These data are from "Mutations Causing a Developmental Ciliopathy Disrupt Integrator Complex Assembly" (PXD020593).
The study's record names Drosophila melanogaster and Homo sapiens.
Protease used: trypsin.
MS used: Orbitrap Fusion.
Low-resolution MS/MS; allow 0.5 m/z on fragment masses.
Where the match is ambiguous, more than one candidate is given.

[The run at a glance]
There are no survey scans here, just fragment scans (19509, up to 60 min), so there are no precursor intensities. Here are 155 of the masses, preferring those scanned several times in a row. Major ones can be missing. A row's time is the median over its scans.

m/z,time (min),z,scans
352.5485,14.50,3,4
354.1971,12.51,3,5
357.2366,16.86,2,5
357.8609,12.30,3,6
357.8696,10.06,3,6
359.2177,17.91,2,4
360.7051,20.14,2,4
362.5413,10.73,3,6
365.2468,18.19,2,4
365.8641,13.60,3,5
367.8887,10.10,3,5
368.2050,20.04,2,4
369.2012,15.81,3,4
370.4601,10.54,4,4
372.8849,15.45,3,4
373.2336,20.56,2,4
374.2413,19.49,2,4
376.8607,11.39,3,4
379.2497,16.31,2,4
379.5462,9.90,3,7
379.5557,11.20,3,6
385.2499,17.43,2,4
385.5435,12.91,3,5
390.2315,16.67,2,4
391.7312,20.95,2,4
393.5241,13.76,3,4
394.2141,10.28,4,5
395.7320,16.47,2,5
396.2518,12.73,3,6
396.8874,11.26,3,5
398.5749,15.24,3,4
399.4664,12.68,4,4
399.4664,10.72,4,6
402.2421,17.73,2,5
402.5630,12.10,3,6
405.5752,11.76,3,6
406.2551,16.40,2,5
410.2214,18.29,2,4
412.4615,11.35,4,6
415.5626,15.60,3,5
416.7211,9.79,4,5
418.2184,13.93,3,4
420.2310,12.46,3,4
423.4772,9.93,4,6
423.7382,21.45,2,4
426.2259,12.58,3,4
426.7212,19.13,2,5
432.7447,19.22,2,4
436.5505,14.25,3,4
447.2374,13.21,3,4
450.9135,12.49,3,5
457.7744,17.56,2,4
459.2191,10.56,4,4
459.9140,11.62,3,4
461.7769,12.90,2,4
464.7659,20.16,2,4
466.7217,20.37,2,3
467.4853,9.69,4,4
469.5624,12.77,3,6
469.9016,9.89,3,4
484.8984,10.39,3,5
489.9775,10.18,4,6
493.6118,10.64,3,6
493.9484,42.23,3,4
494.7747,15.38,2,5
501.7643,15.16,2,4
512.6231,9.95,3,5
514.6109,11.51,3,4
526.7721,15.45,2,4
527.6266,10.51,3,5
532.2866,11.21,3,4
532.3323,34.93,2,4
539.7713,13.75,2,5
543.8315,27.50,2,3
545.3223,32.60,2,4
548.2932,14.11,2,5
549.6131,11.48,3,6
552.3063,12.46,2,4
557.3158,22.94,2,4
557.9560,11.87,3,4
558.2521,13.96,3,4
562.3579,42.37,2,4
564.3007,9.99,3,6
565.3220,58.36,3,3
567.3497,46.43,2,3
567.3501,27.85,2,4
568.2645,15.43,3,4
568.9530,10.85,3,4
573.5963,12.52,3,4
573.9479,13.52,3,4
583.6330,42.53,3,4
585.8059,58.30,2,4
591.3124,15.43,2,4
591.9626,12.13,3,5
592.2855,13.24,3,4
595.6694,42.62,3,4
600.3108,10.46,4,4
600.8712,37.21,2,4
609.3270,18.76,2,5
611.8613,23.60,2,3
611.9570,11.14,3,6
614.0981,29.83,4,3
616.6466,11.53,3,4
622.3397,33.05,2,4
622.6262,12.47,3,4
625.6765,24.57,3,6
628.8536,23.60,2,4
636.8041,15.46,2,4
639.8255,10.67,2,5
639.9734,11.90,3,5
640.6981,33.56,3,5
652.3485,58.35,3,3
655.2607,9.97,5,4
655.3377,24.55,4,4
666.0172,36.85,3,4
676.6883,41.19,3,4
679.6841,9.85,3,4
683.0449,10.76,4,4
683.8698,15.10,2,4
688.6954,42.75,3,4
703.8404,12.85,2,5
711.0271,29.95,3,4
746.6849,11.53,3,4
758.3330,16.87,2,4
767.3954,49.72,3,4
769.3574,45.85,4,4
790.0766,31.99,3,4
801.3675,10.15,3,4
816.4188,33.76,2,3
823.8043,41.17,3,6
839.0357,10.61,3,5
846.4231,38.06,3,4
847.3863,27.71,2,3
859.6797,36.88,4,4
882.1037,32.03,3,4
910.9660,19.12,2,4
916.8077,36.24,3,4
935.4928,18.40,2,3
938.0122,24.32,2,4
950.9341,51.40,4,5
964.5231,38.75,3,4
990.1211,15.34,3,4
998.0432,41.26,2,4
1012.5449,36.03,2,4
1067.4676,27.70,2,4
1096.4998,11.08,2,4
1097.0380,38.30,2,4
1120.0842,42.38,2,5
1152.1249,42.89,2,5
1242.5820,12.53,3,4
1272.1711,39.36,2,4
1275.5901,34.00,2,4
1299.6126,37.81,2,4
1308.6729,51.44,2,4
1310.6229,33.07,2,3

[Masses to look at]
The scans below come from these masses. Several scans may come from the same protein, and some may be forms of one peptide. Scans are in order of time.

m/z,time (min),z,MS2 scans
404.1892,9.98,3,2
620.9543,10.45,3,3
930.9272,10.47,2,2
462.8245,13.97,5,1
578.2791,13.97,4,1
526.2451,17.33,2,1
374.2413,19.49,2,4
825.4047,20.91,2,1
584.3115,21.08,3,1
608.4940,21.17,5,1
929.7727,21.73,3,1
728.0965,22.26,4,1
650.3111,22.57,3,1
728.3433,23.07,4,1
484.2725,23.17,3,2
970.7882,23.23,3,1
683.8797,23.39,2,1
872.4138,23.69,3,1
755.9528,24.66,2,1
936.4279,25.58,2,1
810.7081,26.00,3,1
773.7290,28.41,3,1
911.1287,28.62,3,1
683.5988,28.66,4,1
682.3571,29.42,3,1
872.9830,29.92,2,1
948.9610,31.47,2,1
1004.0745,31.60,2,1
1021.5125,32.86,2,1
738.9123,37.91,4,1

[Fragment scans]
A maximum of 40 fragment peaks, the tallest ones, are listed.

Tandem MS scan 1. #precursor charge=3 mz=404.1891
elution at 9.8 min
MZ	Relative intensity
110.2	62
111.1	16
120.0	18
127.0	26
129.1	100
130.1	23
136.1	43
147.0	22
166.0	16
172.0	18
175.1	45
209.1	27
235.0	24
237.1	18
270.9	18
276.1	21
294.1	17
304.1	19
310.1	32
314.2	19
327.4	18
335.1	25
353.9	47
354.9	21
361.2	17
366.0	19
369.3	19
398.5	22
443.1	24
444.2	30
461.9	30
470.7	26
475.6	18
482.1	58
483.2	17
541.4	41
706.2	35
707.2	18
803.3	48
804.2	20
Assignment: NGVHPSHFC[+57.0215]R
Est. probability: 99%
Also possible: n/a
From: Small ribosomal subunit protein eS19A (RpS19a, P39018, Drosophila melanogaster)
Annotation:
  482.1 y3
  803.3 y6
  353.9 y5^2+
  175.1 y1
  136.1 b3^2+
  706.2 y5
  310.1 y4^2+
  470.7 y7^2+
  335.1 y2
  804.2 y6 isotope
  314.2 y7^3+
  707.2 y5 isotope
  120.0 immonium F
  172.0 b2
  483.2 y3 isotope

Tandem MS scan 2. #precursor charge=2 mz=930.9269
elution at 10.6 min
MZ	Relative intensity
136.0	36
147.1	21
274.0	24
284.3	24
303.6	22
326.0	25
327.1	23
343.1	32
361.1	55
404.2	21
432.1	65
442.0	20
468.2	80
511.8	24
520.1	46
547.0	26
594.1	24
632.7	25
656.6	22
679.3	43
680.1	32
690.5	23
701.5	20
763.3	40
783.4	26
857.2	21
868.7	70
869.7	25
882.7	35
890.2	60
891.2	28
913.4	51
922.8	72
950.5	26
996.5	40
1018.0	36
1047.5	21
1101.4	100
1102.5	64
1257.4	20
Assignment: SSDAVEGNPNPNPNPSHK
Est. probability: 99%
Also possible: n/a
From: Integrator complex subunit 14 (IntS14, Q9VPY0, Drosophila melanogaster)
Annotation:
  1101.4 y10
  468.2 y4
  432.1 a5
  1102.5 y10 isotope
  890.2 y8
  361.1 b4
  679.3 y6
  343.1 b4-H2O
  891.2 y8 isotope
  857.2 b9
  147.1 y1
  701.5 y13^2+
  442.0 b5-H2O

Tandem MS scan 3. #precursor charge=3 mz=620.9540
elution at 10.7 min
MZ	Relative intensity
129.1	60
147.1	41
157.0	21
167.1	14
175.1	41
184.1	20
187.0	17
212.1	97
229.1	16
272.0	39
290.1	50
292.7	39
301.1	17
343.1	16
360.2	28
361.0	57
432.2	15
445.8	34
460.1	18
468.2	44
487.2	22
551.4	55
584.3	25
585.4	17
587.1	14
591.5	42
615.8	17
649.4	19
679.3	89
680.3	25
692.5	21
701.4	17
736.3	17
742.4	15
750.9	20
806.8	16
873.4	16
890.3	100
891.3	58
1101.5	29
Same neutral mass as scan 2, at another charge and at about the same time. Shared peaks include that scan's b4, y1, y4, y6, y8, y10 and y13^2+.
Assignment: SSDAVEGNPNPNPNPSHK
Est. probability: 99%
Also possible: n/a
From: Integrator complex subunit 14 (IntS14, Q9VPY0, Drosophila melanogaster)
Annotation:
  890.3 y8
  679.3 y6
  129.1 y1-H2O
  891.3 y8 isotope
  361.0 b4
  551.4 y10^2+
  290.1 b3
  468.2 y4
  591.5 b12^2+
  175.1 b2
  147.1 y1
  272.0 b3-H2O
  445.8 y8^2+
  1101.5 y10
  680.3 y6 isotope
  157.0 b2-H2O
  692.5 y13-H2O^2+
  750.9 y14^2+
  460.1 b5
  701.4 y13^2+
  873.4 y8-NH3
  343.1 b4-H2O
  432.2 a5

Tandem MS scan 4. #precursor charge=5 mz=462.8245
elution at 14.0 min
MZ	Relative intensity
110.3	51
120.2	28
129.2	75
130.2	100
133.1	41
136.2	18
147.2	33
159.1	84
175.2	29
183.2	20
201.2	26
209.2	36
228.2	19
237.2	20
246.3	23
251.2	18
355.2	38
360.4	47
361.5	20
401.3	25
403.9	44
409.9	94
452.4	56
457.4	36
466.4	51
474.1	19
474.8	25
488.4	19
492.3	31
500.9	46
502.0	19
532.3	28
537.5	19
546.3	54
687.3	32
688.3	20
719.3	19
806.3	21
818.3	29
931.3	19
Assignment: LNHNHSDIC[+57.0215]INWSGGLHHAK
Est. probability: 99%
Also possible: n/a
From: Histone deacetylase (HDAC3, Q9VNC2, Drosophila melanogaster)
Annotation:
  409.9 b7^2+
  159.1 immonium W
  129.2 y1-H2O
  546.3 b9^2+
  466.4 b8^2+
  110.3 immonium H
  360.4 y7^2+
  403.9 y8^2+
  355.2 y3
  147.2 y1
  492.3 y4
  818.3 b7
  201.2 y2-NH3
  806.3 y8
  183.2 b3^2+
  719.3 y7
  931.3 b8
  228.2 b2

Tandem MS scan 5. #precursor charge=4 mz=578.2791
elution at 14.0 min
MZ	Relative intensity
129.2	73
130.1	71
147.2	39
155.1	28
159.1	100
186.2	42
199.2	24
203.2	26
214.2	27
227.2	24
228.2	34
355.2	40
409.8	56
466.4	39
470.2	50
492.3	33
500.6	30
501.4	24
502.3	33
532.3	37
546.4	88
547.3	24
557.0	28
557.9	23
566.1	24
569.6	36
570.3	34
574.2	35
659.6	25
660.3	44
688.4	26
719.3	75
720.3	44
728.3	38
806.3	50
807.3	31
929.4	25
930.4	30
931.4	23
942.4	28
Same neutral mass as scan 4, at another charge and at about the same time. The peaks in common include that scan's b7^2+, b8^2+, b9^2+, y1, y3, y4, y7 and y8.
Assignment: LNHNHSDIC[+57.0215]INWSGGLHHAK
Est. probability: 99%
Also possible: n/a
From: Histone deacetylase (HDAC3, Q9VNC2, Drosophila melanogaster)
Annotation:
  159.1 immonium W
  546.4 b9^2+
  719.3 y7
  129.2 y1-H2O
  409.8 b7^2+
  806.3 y8
  720.3 y7 isotope
  355.2 y3
  147.2 y1
  466.4 b8^2+
  569.6 b15^3+
  228.2 b2
  502.3 b12^3+
  492.3 y4
  807.3 y8 isotope
  659.6 b11^2+

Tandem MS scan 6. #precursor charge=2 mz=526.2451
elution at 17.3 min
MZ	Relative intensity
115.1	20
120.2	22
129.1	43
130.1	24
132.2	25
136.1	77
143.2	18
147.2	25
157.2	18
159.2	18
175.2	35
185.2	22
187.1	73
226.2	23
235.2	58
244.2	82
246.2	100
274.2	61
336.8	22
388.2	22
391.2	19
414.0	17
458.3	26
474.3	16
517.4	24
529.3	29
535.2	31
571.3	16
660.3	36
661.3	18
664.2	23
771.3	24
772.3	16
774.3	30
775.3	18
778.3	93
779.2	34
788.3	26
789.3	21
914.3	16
Assignment: SWNESGFPK
Est. probability: 99%
Also possible: n/a
From: Probable ATP-dependent RNA helicase DDX23 (Dmel\CG10333, Q9VJ74, Drosophila melanogaster)
Annotation:
  246.2 a2
  778.3 y7
  244.2 y2
  274.2 b2
  129.1 y1-H2O
  779.2 y7 isotope
  535.2 y5
  147.2 y1
  517.4 precursor-H2O^2+
  226.2 y2-H2O
  664.2 y6
  388.2 b3
  120.2 immonium F
  391.2 y3
  159.2 immonium W

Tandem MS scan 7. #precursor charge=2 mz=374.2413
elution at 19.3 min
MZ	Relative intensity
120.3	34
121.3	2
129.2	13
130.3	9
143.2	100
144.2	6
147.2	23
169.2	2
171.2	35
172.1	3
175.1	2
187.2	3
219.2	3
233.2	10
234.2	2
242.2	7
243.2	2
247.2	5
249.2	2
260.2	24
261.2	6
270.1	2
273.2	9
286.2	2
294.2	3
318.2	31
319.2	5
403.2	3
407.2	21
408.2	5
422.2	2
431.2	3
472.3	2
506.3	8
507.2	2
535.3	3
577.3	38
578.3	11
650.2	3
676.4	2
Assignment: AVAVFLK
Est. probability: 95%
Also possible: n/a
From: Small ribosomal subunit protein eS19A (RpS19a, P39018, Drosophila melanogaster)
Annotation:
  143.2 a2
  577.3 y5
  171.2 b2
  120.3 immonium F
  260.2 y2
  147.2 y1
  407.2 y3
  129.2 y1-H2O
  578.3 y5 isotope
  408.2 y3 isotope

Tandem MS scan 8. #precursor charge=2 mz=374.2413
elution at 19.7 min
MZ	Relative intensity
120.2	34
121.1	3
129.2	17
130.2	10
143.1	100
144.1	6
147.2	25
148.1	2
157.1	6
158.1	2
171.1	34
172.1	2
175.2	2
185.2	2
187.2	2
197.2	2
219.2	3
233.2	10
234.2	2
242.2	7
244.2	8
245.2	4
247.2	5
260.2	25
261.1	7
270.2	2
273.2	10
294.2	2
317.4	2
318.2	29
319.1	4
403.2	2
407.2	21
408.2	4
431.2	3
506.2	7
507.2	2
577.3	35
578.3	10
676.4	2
Same precursor as scan 7 and at about the same time. The peaks in common include scan 7's b2, y1, y2, y3 and y5.
Assignment: AVAVFLK
Est. probability: 95%
Also possible: n/a
From: Small ribosomal subunit protein eS19A (RpS19a, P39018, Drosophila melanogaster)
Annotation:
  143.1 a2
  577.3 y5
  171.1 b2
  120.2 immonium F
  260.2 y2
  147.2 y1
  407.2 y3
  129.2 y1-H2O
  578.3 y5 isotope
  506.2 y4
  408.2 y3 isotope
  676.4 y6
  507.2 y4 isotope

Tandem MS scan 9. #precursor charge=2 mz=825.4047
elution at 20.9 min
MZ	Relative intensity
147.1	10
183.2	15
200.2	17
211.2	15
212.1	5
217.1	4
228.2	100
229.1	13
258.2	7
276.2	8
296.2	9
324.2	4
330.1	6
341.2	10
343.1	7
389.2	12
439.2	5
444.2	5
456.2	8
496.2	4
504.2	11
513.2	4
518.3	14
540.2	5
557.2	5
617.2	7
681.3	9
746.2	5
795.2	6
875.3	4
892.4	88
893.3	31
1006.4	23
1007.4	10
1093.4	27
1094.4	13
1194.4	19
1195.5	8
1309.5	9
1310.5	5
Assignment: LNLDTSNPNYELEK
Est. probability: 99%
Also possible: n/a
From: Integrator complex subunit 14 (IntS14, Q9VPY0, Drosophila melanogaster)
Annotation:
  228.2 b2
  892.4 y7
  893.3 y7 isotope
  1093.4 y9
  1006.4 y8
  1194.4 y10
  200.2 a2
  211.2 b2-NH3
  518.3 y4
  1094.4 y9 isotope
  389.2 y3
  504.2 y8^2+
  341.2 b3
  147.1 y1
  1007.4 y8 isotope
  681.3 y5
  1309.5 y11
  456.2 b4
  276.2 y2
  1195.5 y10 isotope
  258.2 y2-H2O
  795.2 y6
  439.2 b4-NH3
  1310.5 y11 isotope
  557.2 b5
  540.2 b5-NH3
  875.3 y7-NH3
  324.2 b3-NH3

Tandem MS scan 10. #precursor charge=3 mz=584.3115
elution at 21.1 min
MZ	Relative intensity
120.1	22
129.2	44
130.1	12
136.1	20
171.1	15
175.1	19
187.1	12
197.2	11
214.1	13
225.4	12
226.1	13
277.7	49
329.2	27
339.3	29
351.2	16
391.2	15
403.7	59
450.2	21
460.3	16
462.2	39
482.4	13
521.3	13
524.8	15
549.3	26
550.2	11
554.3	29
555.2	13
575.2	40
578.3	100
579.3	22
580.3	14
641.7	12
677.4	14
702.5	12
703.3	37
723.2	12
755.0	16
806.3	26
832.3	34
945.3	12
Assignment: RGHVVQELEQLASER
Est. probability: 99%
Also possible: n/a
From: Nucleolar protein 16 (CG11563, Q8MZ24, Drosophila melanogaster)
Annotation:
  578.3 precursor-H2O^3+
  403.7 b7^2+
  129.2 a1
  575.2 y5
  462.2 y4
  703.3 y6
  832.3 y7
  339.3 b6^2+
  806.3 b7
  549.3 b5
  450.2 b4
  175.1 y1
  460.3 b8^2+
  351.2 b3
  391.2 y3
  524.8 b9^2+
  677.4 b6
  226.1 b4^2+
  521.3 a5
  214.1 b2
  945.3 y8
  197.2 b2-NH3
  550.2 b5 isotope

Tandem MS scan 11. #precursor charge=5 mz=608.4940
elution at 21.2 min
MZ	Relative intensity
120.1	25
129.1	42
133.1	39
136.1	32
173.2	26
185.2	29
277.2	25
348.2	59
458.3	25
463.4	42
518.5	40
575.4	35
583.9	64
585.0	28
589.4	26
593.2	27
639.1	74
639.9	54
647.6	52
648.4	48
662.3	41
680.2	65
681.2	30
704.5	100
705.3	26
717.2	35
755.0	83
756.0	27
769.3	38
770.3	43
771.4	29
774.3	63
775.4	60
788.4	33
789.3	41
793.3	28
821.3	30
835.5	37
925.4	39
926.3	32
Assignment: EC[+57.0215]AHLSLN[+0.9840]GASNDC[+57.0215]TLQLQHAATELRK
Est. probability: 75%
Also possible: EC[+57.0215]AHLSLNGASN[+0.9840]DC[+57.0215]TLQLQHAATELRK (prob. 5%)
From: Integrator complex subunit 14 (IntS14, Q9VPY0, Drosophila melanogaster)
Annotation for the leading candidate:
  704.5 y12^2+
  755.0 y13^2+
  583.9 y10^2+
  463.4 y8^2+ or b8^2+
  129.1 y1-H2O
  662.3 y17^3+
  925.4 y8
  717.2 y6
  788.4 y7
  793.3 b7-H2O
  593.2 b5-H2O
  589.4 y15-H2O^3+

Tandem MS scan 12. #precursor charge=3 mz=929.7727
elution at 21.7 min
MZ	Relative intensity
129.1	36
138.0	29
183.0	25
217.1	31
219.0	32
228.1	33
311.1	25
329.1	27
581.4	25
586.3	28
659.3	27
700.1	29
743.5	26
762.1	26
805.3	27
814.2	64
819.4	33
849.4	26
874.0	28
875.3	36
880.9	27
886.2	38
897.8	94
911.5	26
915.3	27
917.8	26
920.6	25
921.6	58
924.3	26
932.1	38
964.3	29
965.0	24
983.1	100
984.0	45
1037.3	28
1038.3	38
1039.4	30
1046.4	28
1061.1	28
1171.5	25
Assignment: GHTDYVHSVVGNANGQIFSGAEDGTVR
Est. probability: 60%
Also possible: n/a
From: THO complex subunit 6 (thoc6, Q9VTV1, Drosophila melanogaster), if the peptide is right
Annotation:
  1038.3 y10
  875.3 b17^2+
  1039.4 y10 isotope
  805.3 b24^3+
  659.3 y6-NH3

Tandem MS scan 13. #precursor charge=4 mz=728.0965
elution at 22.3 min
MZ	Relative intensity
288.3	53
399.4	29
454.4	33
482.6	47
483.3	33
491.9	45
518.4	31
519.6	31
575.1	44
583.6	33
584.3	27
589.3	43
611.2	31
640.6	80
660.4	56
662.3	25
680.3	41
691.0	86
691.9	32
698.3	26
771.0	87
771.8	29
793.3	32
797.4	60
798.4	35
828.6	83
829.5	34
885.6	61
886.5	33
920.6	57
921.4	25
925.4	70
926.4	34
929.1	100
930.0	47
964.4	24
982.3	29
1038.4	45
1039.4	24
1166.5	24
Assignment: EC[+57.0215]AHLSLNGASNDC[+57.0215]TLQLQHAATELR
Est. probability: 99%
Also possible: n/a
From: Integrator complex subunit 14 (IntS14, Q9VPY0, Drosophila melanogaster)
Annotation:
  929.1 y16^2+
  771.0 y13^2+
  691.0 y12^2+
  828.6 y14^2+
  640.6 y11^2+
  925.4 y8 or b8
  885.6 y15^2+
  797.4 y7
  660.4 y6
  288.3 y2
  491.9 b9^2+
  1038.4 y9
  589.3 y5
  798.4 y7 isotope
  518.4 y4
  611.2 b5
  982.3 b9
  399.4 y7^2+
  698.3 b6
  662.3 y18^3+
  1039.4 y9 isotope
  964.4 b9-H2O or y17^2+
  1166.5 y10

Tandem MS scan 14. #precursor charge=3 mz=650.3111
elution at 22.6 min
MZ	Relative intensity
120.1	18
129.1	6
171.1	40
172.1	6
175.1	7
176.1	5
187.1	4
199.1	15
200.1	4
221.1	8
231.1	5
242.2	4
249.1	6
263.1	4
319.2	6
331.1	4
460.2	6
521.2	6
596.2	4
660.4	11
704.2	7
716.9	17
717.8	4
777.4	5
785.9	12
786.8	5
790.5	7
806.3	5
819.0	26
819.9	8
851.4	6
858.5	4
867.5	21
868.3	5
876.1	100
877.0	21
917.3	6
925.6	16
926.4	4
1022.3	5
Assignment: VVNGFLEEELDEDERR
Est. probability: 99%
Also possible: n/a
From: Nucleolar protein 16 (CG11563, Q8MZ24, Drosophila melanogaster)
Annotation:
  876.1 y14^2+
  171.1 a2
  819.0 y13^2+
  120.1 immonium F
  716.9 y11^2+
  925.6 y15^2+
  199.1 b2
  660.4 y10^2+
  175.1 y1
  704.2 y5
  790.5 y12^2+
  460.2 y3
  331.1 y2
  596.2 y9^2+

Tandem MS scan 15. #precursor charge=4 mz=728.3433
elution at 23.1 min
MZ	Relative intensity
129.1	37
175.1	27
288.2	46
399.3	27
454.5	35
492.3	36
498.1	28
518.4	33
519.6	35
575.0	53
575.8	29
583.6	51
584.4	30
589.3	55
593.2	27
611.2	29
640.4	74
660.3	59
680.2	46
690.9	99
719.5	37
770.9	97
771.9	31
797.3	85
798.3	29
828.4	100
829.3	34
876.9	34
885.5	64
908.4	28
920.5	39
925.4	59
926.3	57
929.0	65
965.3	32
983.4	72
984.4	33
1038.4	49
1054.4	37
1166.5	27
Against scan 13, the neutral mass is about 0.99 Da heavier. Shared peaks include that scan's y9, y10, y11^2+, y12^2+, y13^2+, y14^2+, y15^2+ and y16^2+.
Assignment: EC[+57.0215]AHLSLN[+0.9840]GASNDC[+57.0215]TLQLQHAATELR
Est. probability: 95%
Also possible: n/a
From: Integrator complex subunit 14 (IntS14, Q9VPY0, Drosophila melanogaster)
Annotation:
  828.4 y14^2+
  690.9 y12^2+
  770.9 y13^2+
  797.3 y7
  640.4 y11^2+
  983.4 b9
  929.0 y16^2+
  885.5 y15^2+
  660.3 y6
  925.4 y8
  589.3 y5
  1038.4 y9
  288.2 y2
  680.2 b6-H2O
  1054.4 b10
  492.3 b9^2+
  984.4 b9 isotope
  518.4 y4
  611.2 b5
  798.3 y7 isotope
  908.4 b8-H2O or y8-NH3
  498.1 b4
  1166.5 y10
  399.3 y7^2+
  593.2 b5-H2O
  175.1 y1

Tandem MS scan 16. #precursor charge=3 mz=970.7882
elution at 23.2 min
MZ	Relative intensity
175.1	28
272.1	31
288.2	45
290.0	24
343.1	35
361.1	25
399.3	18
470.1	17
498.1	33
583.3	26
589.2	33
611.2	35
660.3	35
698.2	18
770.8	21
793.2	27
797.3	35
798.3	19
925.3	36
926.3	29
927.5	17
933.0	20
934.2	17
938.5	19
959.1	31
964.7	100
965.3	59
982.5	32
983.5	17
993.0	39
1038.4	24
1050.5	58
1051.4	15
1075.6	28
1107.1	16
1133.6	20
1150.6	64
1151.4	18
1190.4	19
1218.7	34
Same neutral mass as scan 15, at another charge and at about the same time. Recurring here: scan 15's y2, y5, y6, y7, y7^2+, y8, y9 and y13^2+.
Assignment: EC[+57.0215]AHLSLN[+0.9840]GASNDC[+57.0215]TLQLQHAATELR
Est. probability: 98%
Also possible: n/a
From: Integrator complex subunit 14 (IntS14, Q9VPY0, Drosophila melanogaster)
Annotation:
  1150.6 y21^2+
  1050.5 y19^2+
  288.2 y2
  993.0 y18^2+
  925.3 y8
  660.3 y6
  611.2 b5
  343.1 b3-H2O
  797.3 y7
  589.2 y5
  498.1 b4
  272.1 b2-H2O
  175.1 y1
  793.2 b7-H2O
  361.1 b3
  290.0 b2
  1038.4 y9
  770.8 y13^2+
  798.3 y7 isotope
  698.2 b6
  399.3 y7^2+
  470.1 a4
  1107.1 y20^2+

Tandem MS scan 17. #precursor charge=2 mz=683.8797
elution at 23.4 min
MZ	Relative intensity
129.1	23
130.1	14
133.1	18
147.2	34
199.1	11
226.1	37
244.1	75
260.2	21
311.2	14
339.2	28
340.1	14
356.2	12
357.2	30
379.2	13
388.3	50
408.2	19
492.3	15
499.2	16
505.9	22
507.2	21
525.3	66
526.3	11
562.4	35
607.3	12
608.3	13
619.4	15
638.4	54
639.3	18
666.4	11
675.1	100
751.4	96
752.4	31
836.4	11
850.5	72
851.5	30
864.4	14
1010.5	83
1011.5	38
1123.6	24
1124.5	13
Assignment: ENLC[+57.0215]VLLHGALK
Est. probability: 99%
Also possible: n/a
From: Integrator complex subunit 14 (IntS14, Q9VPY0, Drosophila melanogaster)
Annotation:
  675.1 precursor-H2O^2+
  751.4 y7
  1010.5 y9
  244.1 b2
  850.5 y8
  525.3 y5
  638.4 y6
  388.3 y4
  1011.5 y9 isotope
  226.1 b2-H2O
  562.4 y10^2+
  147.2 y1
  752.4 y7 isotope
  851.5 y8 isotope
  357.2 b3
  339.2 b3-H2O
  1123.6 y10
  129.1 y1-H2O
  505.9 y9^2+
  260.2 y2
  507.2 y5-H2O
  639.3 y6 isotope
  499.2 b4-H2O
  619.4 y11^2+
  1124.5 y10 isotope
  526.3 y5 isotope

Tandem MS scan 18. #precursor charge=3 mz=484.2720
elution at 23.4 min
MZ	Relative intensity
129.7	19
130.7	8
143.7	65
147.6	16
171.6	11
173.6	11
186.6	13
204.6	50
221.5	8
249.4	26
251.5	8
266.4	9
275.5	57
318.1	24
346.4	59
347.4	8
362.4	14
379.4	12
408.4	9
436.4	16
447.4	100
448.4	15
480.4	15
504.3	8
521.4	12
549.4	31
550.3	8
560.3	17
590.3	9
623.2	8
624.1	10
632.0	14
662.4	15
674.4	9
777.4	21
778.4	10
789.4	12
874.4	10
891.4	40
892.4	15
Assignment: GIQHLLDNLTAAGK
Est. probability: 99%
Also possible: n/a
From: Integrator complex subunit 14 (IntS14, Q9VPY0, Drosophila melanogaster)
Annotation:
  447.4 y5
  346.4 y4
  275.5 b5^2+ or y3
  204.6 y2
  891.4 b8
  549.4 b5
  777.4 b7
  560.3 y6
  436.4 b4
  448.4 y5 isotope
  662.4 b6
  892.4 b8 isotope
  632.0 y12-H2O^2+
  789.4 y8
  521.4 a5
  778.4 b7 isotope
  674.4 y7
  550.3 b5 isotope

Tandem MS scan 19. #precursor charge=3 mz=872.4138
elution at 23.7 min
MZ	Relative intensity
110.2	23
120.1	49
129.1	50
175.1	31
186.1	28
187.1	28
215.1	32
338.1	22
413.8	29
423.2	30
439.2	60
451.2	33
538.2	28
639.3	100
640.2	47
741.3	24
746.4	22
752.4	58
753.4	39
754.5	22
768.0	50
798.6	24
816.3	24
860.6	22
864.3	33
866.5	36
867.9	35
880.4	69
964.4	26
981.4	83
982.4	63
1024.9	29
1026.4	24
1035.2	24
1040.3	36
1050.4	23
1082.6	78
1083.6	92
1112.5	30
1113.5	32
Assignment: GKLIEAEDNMNC[+57.0215]QMTQITVTYR
Est. probability: 99%
Also possible: n/a
From: Small nuclear ribonucleoprotein Sm D3 (SmD3, O44437, Drosophila melanogaster)
Annotation:
  639.3 y5
  981.4 y8
  880.4 y7 or y14^2+
  982.4 y8 isotope
  439.2 y3
  752.4 y6
  640.2 y5 isotope
  866.5 precursor-H2O^3+
  175.1 y1
  1112.5 y9
  186.1 b2
  538.2 y4
  964.4 y8-NH3
  741.3 b7
  338.1 y2

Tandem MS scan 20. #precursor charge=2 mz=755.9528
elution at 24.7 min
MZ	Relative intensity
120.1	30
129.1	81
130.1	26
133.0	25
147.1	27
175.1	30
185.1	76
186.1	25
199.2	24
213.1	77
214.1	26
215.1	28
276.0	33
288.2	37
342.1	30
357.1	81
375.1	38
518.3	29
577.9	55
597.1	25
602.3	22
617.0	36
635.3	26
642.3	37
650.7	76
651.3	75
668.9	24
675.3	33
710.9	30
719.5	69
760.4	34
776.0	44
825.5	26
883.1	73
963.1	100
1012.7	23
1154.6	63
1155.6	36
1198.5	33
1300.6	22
Assignment: KIDPPVIIFVNQK
Est. probability: 90%
Also possible: n/a
From: Probable ATP-dependent RNA helicase DDX23 (Dmel\CG10333, Q9VJ74, Drosophila melanogaster)
Annotation:
  357.1 b3
  129.1 y1-H2O
  1154.6 y10
  577.9 y10^2+
  375.1 y6^2+
  1155.6 y10 isotope
  120.1 immonium F
  147.1 y1
  635.3 y5

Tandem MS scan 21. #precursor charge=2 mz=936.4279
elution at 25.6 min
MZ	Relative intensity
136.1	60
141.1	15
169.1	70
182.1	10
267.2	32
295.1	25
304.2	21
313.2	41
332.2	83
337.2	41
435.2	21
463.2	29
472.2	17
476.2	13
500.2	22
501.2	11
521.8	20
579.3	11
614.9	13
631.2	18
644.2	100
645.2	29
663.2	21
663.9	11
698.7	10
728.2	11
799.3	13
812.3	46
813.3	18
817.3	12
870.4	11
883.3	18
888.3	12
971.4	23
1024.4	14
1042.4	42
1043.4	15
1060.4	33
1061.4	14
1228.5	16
Assignment: VGASDAGSTAATAPAPAYMY
Est. probability: 99%
Also possible: n/a
From: Integrator complex subunit 14 (IntS14, Q9VPY0, Drosophila melanogaster)
Annotation:
  644.2 y5
  136.1 immonium Y
  812.3 y7
  1042.4 b13-H2O
  313.2 y2
  1060.4 b13
  645.2 b8
  295.1 y2-H2O
  971.4 b12-H2O
  813.3 y7 isotope
  883.3 y8
  1228.5 b15
  1043.4 b13-H2O isotope
  1061.4 b13 isotope
  799.3 b10-H2O
  476.2 y3
  888.3 b11
  817.3 b10
  728.2 b9-H2O
  501.2 b6
  870.4 b11-H2O
  182.1 y1

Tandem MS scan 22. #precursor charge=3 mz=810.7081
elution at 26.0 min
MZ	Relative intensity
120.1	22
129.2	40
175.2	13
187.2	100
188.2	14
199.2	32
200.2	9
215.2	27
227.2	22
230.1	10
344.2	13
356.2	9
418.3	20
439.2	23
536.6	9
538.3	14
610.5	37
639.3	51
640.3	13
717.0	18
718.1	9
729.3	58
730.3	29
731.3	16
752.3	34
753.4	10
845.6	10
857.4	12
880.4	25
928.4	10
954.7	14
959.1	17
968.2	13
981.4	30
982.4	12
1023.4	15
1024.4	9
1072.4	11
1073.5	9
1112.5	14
Compared with scan 19, the neutral mass is about 185.12 Da lighter. The peaks in common include that scan's y1, y3, y4, y5, y6, y8 and y9.
Assignment: LIEAEDNMNC[+57.0215]QMTQITVTYR
Est. probability: 99%
Also possible: n/a
From: Small nuclear ribonucleoprotein Sm D3 (SmD3, O44437, Drosophila melanogaster)
Annotation:
  639.3 y5
  752.3 y6
  199.2 a2
  981.4 y8
  880.4 y7 or y14^2+
  439.2 y3
  227.2 b2
  538.3 y4
  1112.5 y9
  175.2 y1
  640.3 y5 isotope
  982.4 y8 isotope
  753.4 y6 isotope
  356.2 b3

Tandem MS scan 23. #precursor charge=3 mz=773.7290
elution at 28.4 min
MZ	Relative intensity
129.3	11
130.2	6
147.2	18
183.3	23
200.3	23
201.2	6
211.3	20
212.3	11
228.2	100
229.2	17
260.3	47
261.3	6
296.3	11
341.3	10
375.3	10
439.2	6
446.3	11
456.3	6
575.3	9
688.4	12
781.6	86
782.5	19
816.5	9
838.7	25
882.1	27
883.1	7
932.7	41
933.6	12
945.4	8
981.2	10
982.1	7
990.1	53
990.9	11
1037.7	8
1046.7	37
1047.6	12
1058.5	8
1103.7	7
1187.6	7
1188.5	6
Compared with scan 9, the neutral mass is about 669.37 Da heavier. Recurring here: scan 9's b2, b3, b4 and y1. Shifted by that mass, divided by the ion's charge: that scan's y4 to 1187.6 (y10 here), y8^2+ to 838.7 (y14^2+ here).
Assignment: LNLDTSNPNYELEKLEADIK
Est. probability: 99%
Also possible: n/a
From: Integrator complex subunit 14 (IntS14, Q9VPY0, Drosophila melanogaster)
Annotation:
  228.2 b2
  781.6 y13^2+
  990.1 y17^2+
  260.3 y2
  932.7 y16^2+
  1046.7 y18^2+
  882.1 y15^2+
  838.7 y14^2+
  211.3 b2-NH3
  147.2 y1
  688.4 y6
  446.3 y4
  341.3 b3
  981.2 y17-H2O^2+
  375.3 y3
  816.5 y7 or b14^2+
  575.3 y5
  1037.7 y18-H2O^2+
  1103.7 y19^2+
  1187.6 y10
  439.2 b4-NH3
  456.3 b4
  1188.5 y10 isotope

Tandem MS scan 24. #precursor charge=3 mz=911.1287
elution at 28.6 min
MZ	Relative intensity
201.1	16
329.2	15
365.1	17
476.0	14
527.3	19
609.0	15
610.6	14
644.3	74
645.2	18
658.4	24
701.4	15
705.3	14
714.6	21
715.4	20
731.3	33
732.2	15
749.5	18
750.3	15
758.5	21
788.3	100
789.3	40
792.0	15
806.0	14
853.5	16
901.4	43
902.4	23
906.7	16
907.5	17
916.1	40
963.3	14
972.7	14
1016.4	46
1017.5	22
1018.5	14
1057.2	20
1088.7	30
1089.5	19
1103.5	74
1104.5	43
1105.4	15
Assignment: HTDQKIEVC[+57.0215]GFLSLSDIGSPATLSR
Est. probability: 90%
Also possible: n/a
From: Integrator complex subunit 14 (IntS14, Q9VPY0, Drosophila melanogaster)
Annotation:
  788.3 y8
  644.3 y6
  1103.5 y11
  1016.4 y10
  901.4 y9
  1104.5 y11 isotope
  789.3 y8 isotope
  916.1 b16^2+
  731.3 y7
  658.4 b11^2+
  902.4 y9 isotope
  1017.5 y10 isotope
  758.5 b13^2+
  714.6 b12^2+
  645.2 y6 isotope
  749.5 b13-H2O^2+
  609.0 y12^2+
  732.2 y7 isotope
  972.7 b17^2+
  806.0 b14-H2O^2+
  705.3 b6-H2O

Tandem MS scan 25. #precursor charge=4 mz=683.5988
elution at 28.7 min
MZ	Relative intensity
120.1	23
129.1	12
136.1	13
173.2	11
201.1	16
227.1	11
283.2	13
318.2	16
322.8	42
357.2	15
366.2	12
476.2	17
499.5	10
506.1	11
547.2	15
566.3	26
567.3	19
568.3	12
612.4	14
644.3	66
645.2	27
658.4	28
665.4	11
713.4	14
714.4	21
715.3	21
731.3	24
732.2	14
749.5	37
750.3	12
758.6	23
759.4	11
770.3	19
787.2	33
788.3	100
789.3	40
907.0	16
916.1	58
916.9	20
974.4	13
The same neutral mass as scan 24, in a different charge state and at about the same time. Recurring here: that scan's b11^2+, b13^2+, b16^2+, y6, y7 and y8.
Assignment: HTDQKIEVC[+57.0215]GFLSLSDIGSPATLSR
Est. probability: 99%
Also possible: n/a
From: Integrator complex subunit 14 (IntS14, Q9VPY0, Drosophila melanogaster)
Annotation:
  788.3 y8
  644.3 y6
  916.1 b16^2+
  322.8 y6^2+
  789.3 y8 isotope
  749.5 b13-H2O^2+
  658.4 b11^2+
  645.2 y6 isotope
  731.3 y7
  758.6 b13^2+
  715.3 b12^2+
  770.3 y8-H2O
  476.2 y4
  907.0 b16-H2O^2+
  357.2 y3-H2O
  547.2 y5
  713.4 y7-H2O
  732.2 y7 isotope
  366.2 y7^2+
  506.1 b13^3+

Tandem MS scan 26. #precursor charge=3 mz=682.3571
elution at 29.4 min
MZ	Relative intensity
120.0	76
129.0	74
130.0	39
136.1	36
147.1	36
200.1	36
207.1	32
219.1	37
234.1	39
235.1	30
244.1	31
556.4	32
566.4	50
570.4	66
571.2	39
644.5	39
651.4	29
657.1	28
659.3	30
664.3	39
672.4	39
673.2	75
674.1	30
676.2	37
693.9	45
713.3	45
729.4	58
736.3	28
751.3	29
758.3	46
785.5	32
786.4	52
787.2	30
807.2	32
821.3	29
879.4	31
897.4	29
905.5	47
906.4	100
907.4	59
Assignment: C[+39.9949]VIEHNAVPHFVALLQSK
Est. probability: 70%
Also possible: n/a
From: Importin subunit alpha (Pen, P52295, Drosophila melanogaster), if the peptide is right
Annotation:
  906.4 b8 or b16^2+
  120.0 immonium F
  570.4 y10^2+
  729.4 b13^2+
  905.5 y8
  758.3 y7
  693.9 b12^2+
  571.2 b10^2+
  644.5 b11^2+
  234.1 y2
  147.1 y1
  807.2 b7
  659.3 y6
  897.4 b16-H2O^2+
  736.3 b6

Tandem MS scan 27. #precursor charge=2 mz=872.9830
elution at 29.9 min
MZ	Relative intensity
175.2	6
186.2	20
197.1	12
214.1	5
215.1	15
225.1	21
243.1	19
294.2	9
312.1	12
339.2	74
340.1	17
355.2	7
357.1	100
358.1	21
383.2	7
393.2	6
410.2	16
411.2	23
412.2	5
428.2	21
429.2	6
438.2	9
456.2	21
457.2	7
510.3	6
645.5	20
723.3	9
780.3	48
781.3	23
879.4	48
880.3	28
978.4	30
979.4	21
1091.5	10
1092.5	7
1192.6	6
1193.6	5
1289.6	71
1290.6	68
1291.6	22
Assignment: ELNVPTLVVGGGGYTLR
Est. probability: 99%
Also possible: n/a
From: Histone deacetylase (HDAC3, Q9VNC2, Drosophila melanogaster)
Annotation:
  357.1 b3
  339.2 b3-H2O
  1289.6 y13
  1290.6 y13 isotope
  879.4 y9
  780.3 y8
  978.4 y10
  880.3 y9 isotope
  781.3 y8 isotope
  358.1 b3 isotope
  979.4 y10 isotope
  456.2 b4
  428.2 a4
  225.1 b2-H2O
  645.5 y13^2+
  243.1 b2
  215.1 a2
  1091.5 y11
  723.3 y7
  438.2 b4-H2O
  1092.5 y11 isotope
  457.2 b4 isotope
  175.2 y1
  1192.6 y12
  1193.6 b13

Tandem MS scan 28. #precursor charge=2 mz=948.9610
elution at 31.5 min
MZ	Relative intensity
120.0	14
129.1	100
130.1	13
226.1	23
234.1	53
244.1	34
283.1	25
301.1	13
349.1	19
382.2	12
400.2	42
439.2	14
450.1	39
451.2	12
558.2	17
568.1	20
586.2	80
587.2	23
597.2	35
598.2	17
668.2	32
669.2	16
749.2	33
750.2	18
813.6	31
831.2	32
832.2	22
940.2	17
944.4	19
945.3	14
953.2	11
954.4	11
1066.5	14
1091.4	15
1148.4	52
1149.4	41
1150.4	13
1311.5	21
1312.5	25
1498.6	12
Assignment: VGDKWYGFIYAFTDSK
Est. probability: 99%
Also possible: n/a
From: Integrator complex subunit 14 (IntS14, Q9VPY0, Drosophila melanogaster)
Annotation:
  129.1 a2
  586.2 b5
  234.1 y2
  1148.4 y10
  400.2 b4
  1149.4 y10 isotope
  450.1 y4
  597.2 y5
  244.1 a3
  749.2 b6 or y12^2+
  668.2 y6
  831.2 y7
  813.6 y13^2+
  587.2 b5 isotope
  832.2 y7 isotope
  1311.5 y11
  568.1 b5-H2O
  944.4 y8
  349.1 y3
  940.2 precursor-H2O^2+
  558.2 a5
  598.2 y5 isotope
  669.2 y6 isotope
  1091.4 y9
  945.3 y8 isotope
  1066.5 b9
  120.0 immonium F
  451.2 y4 isotope
  382.2 b4-H2O
  953.2 b8

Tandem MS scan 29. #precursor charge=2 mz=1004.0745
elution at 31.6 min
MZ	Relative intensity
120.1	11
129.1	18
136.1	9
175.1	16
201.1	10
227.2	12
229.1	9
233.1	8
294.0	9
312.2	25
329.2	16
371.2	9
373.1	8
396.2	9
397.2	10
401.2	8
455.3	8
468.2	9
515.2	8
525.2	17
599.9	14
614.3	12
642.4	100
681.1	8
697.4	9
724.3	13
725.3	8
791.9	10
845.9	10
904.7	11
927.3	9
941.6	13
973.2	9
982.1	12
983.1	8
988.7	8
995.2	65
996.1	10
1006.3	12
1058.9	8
Assignment: PTLIALDASLSMLRPVPGR
Est. probability: 99%
Also possible: n/a
From: Integrator complex subunit 14 (IntS14, Q9VPY0, Drosophila melanogaster)
Annotation:
  642.4 y12^2+
  995.2 precursor-H2O^2+
  312.2 b3
  525.2 y5
  175.1 y1
  329.2 y3
  724.3 b7
  397.2 a4
  791.9 y15^2+
  294.0 b3-H2O
  468.2 a5
  725.3 b7 isotope

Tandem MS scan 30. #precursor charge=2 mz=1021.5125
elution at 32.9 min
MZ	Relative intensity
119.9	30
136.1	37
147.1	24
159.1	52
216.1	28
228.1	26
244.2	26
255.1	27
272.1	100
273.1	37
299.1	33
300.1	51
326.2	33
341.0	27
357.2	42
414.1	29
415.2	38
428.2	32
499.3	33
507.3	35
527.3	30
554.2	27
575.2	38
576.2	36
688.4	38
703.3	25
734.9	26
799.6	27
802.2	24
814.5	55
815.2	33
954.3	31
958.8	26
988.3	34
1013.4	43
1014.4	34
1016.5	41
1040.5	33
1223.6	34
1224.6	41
Assignment: WIGAVAVNEDWLLC[+57.0215]GGGPK
Est. probability: 99%
Also possible: n/a
From: THO complex subunit 6 (thoc6, Q9VTV1, Drosophila melanogaster)
Annotation:
  272.1 a2
  300.1 b2
  357.2 b3
  1224.6 b11-NH3
  688.4 y7
  575.2 y6
  415.2 y5
  1223.6 b11-H2O
  499.3 a5
  428.2 b4
  527.3 b5
  244.2 y2
  147.1 y1

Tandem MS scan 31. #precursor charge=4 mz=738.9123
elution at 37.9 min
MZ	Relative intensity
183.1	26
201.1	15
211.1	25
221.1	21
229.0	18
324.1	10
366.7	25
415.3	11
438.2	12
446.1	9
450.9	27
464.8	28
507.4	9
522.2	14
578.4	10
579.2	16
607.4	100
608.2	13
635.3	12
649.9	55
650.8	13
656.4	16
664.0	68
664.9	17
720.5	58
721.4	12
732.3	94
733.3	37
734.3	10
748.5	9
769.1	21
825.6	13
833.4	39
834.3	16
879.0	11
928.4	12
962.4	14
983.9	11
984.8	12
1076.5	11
Assignment: DIVIHHNVIDGILPLINNETPLSFLR
Est. probability: 99%
Also possible: n/a
From: Importin subunit alpha (Pen, P52295, Drosophila melanogaster)
Annotation:
  607.4 b11^2+
  732.3 y6
  664.0 b12^2+
  720.5 b13^2+
  833.4 y7
  733.3 y6 isotope
  464.8 b8^2+
  366.7 y6^2+
  769.1 b14^2+
  229.0 b2
  834.3 y7 isotope
  579.2 b10^2+
  522.2 y4
  962.4 y8
  825.6 b15^2+
  635.3 y5
  928.4 b8
  415.3 b7^2+
  1076.5 y9
  748.5 y13-H2O^2+

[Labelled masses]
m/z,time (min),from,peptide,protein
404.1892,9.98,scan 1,NGVHPSHFC[+57.0215]R,RpS19a
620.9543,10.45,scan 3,SSDAVEGNPNPNPNPSHK,IntS14
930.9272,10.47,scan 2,SSDAVEGNPNPNPNPSHK,IntS14
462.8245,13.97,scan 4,LNHNHSDIC[+57.0215]INWSGGLHHAK,HDAC3
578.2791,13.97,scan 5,LNHNHSDIC[+57.0215]INWSGGLHHAK,HDAC3
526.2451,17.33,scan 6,SWNESGFPK,Probable ATP-dependent RNA helicase DDX23 (Q9VJ74)
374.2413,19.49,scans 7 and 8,AVAVFLK,RpS19a
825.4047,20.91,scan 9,LNLDTSNPNYELEK,IntS14
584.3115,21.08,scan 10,RGHVVQELEQLASER,Nucleolar protein 16 (Q8MZ24)
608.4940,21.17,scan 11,EC[+57.0215]AHLSLN[+0.9840]GASNDC[+57.0215]TLQLQHAATELRK (site uncertain),IntS14
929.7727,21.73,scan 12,GHTDYVHSVVGNANGQIFSGAEDGTVR (uncertain),"thoc6, if the peptide is right"
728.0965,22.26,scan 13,EC[+57.0215]AHLSLNGASNDC[+57.0215]TLQLQHAATELR,IntS14
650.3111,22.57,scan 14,VVNGFLEEELDEDERR,Nucleolar protein 16 (Q8MZ24)
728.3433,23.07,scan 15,EC[+57.0215]AHLSLN[+0.9840]GASNDC[+57.0215]TLQLQHAATELR,IntS14
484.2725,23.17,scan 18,GIQHLLDNLTAAGK,IntS14
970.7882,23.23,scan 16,EC[+57.0215]AHLSLN[+0.9840]GASNDC[+57.0215]TLQLQHAATELR,IntS14
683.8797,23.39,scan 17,ENLC[+57.0215]VLLHGALK,IntS14
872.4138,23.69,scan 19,GKLIEAEDNMNC[+57.0215]QMTQITVTYR,SmD3
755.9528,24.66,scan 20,KIDPPVIIFVNQK,Probable ATP-dependent RNA helicase DDX23 (Q9VJ74)
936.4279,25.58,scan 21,VGASDAGSTAATAPAPAYMY,IntS14
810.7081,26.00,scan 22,LIEAEDNMNC[+57.0215]QMTQITVTYR,SmD3
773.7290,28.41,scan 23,LNLDTSNPNYELEKLEADIK,IntS14
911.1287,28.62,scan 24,HTDQKIEVC[+57.0215]GFLSLSDIGSPATLSR,IntS14
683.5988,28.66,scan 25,HTDQKIEVC[+57.0215]GFLSLSDIGSPATLSR,IntS14
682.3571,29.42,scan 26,C[+39.9949]VIEHNAVPHFVALLQSK (uncertain),"Pen, if the peptide is right"
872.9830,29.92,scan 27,ELNVPTLVVGGGGYTLR,HDAC3
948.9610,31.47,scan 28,VGDKWYGFIYAFTDSK,IntS14
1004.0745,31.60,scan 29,PTLIALDASLSMLRPVPGR,IntS14
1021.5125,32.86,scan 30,WIGAVAVNEDWLLC[+57.0215]GGGPK,thoc6
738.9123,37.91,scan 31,DIVIHHNVIDGILPLINNETPLSFLR,Pen

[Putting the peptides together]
- Scans 1, 7 and 8: 2 peptides of Small ribosomal subunit protein eS19A (RpS19a, P39018, Drosophila melanogaster). These scans cover residues 17-23 and 85-94 of its 156 residues.
- Scans 2, 3, 9, 11, 13, 15, 16, 17, 18, 21, 23, 24, 25, 28 and 29: 11 peptides of Integrator complex subunit 14 (IntS14, Q9VPY0, Drosophila melanogaster). These scans cover residues 2-20, 32-45, 191-208, 271-295, 325-344, 377-388, 398-413, 526-552 and 568-587 of its 587 residues.
- Scans 4, 5 and 27: 2 peptides of Histone deacetylase (HDAC3, Q9VNC2, Drosophila melanogaster). These scans cover residues 123-142 and 290-306 of its 438 residues.
- Scans 6 and 20: 2 peptides of Probable ATP-dependent RNA helicase DDX23 (Dmel\CG10333, Q9VJ74, Drosophila melanogaster). These scans cover residues 395-403 and 664-676 of its 822 residues.
- Scans 10 and 14: 2 peptides of Nucleolar protein 16 (CG11563, Q8MZ24, Drosophila melanogaster). These scans cover residues 78-93 and 108-122 of its 207 residues.
- Scans 19 and 22: 2 peptides of Small nuclear ribonucleoprotein Sm D3 (SmD3, O44437, Drosophila melanogaster). These scans cover residues 30-51 of its 151 residues.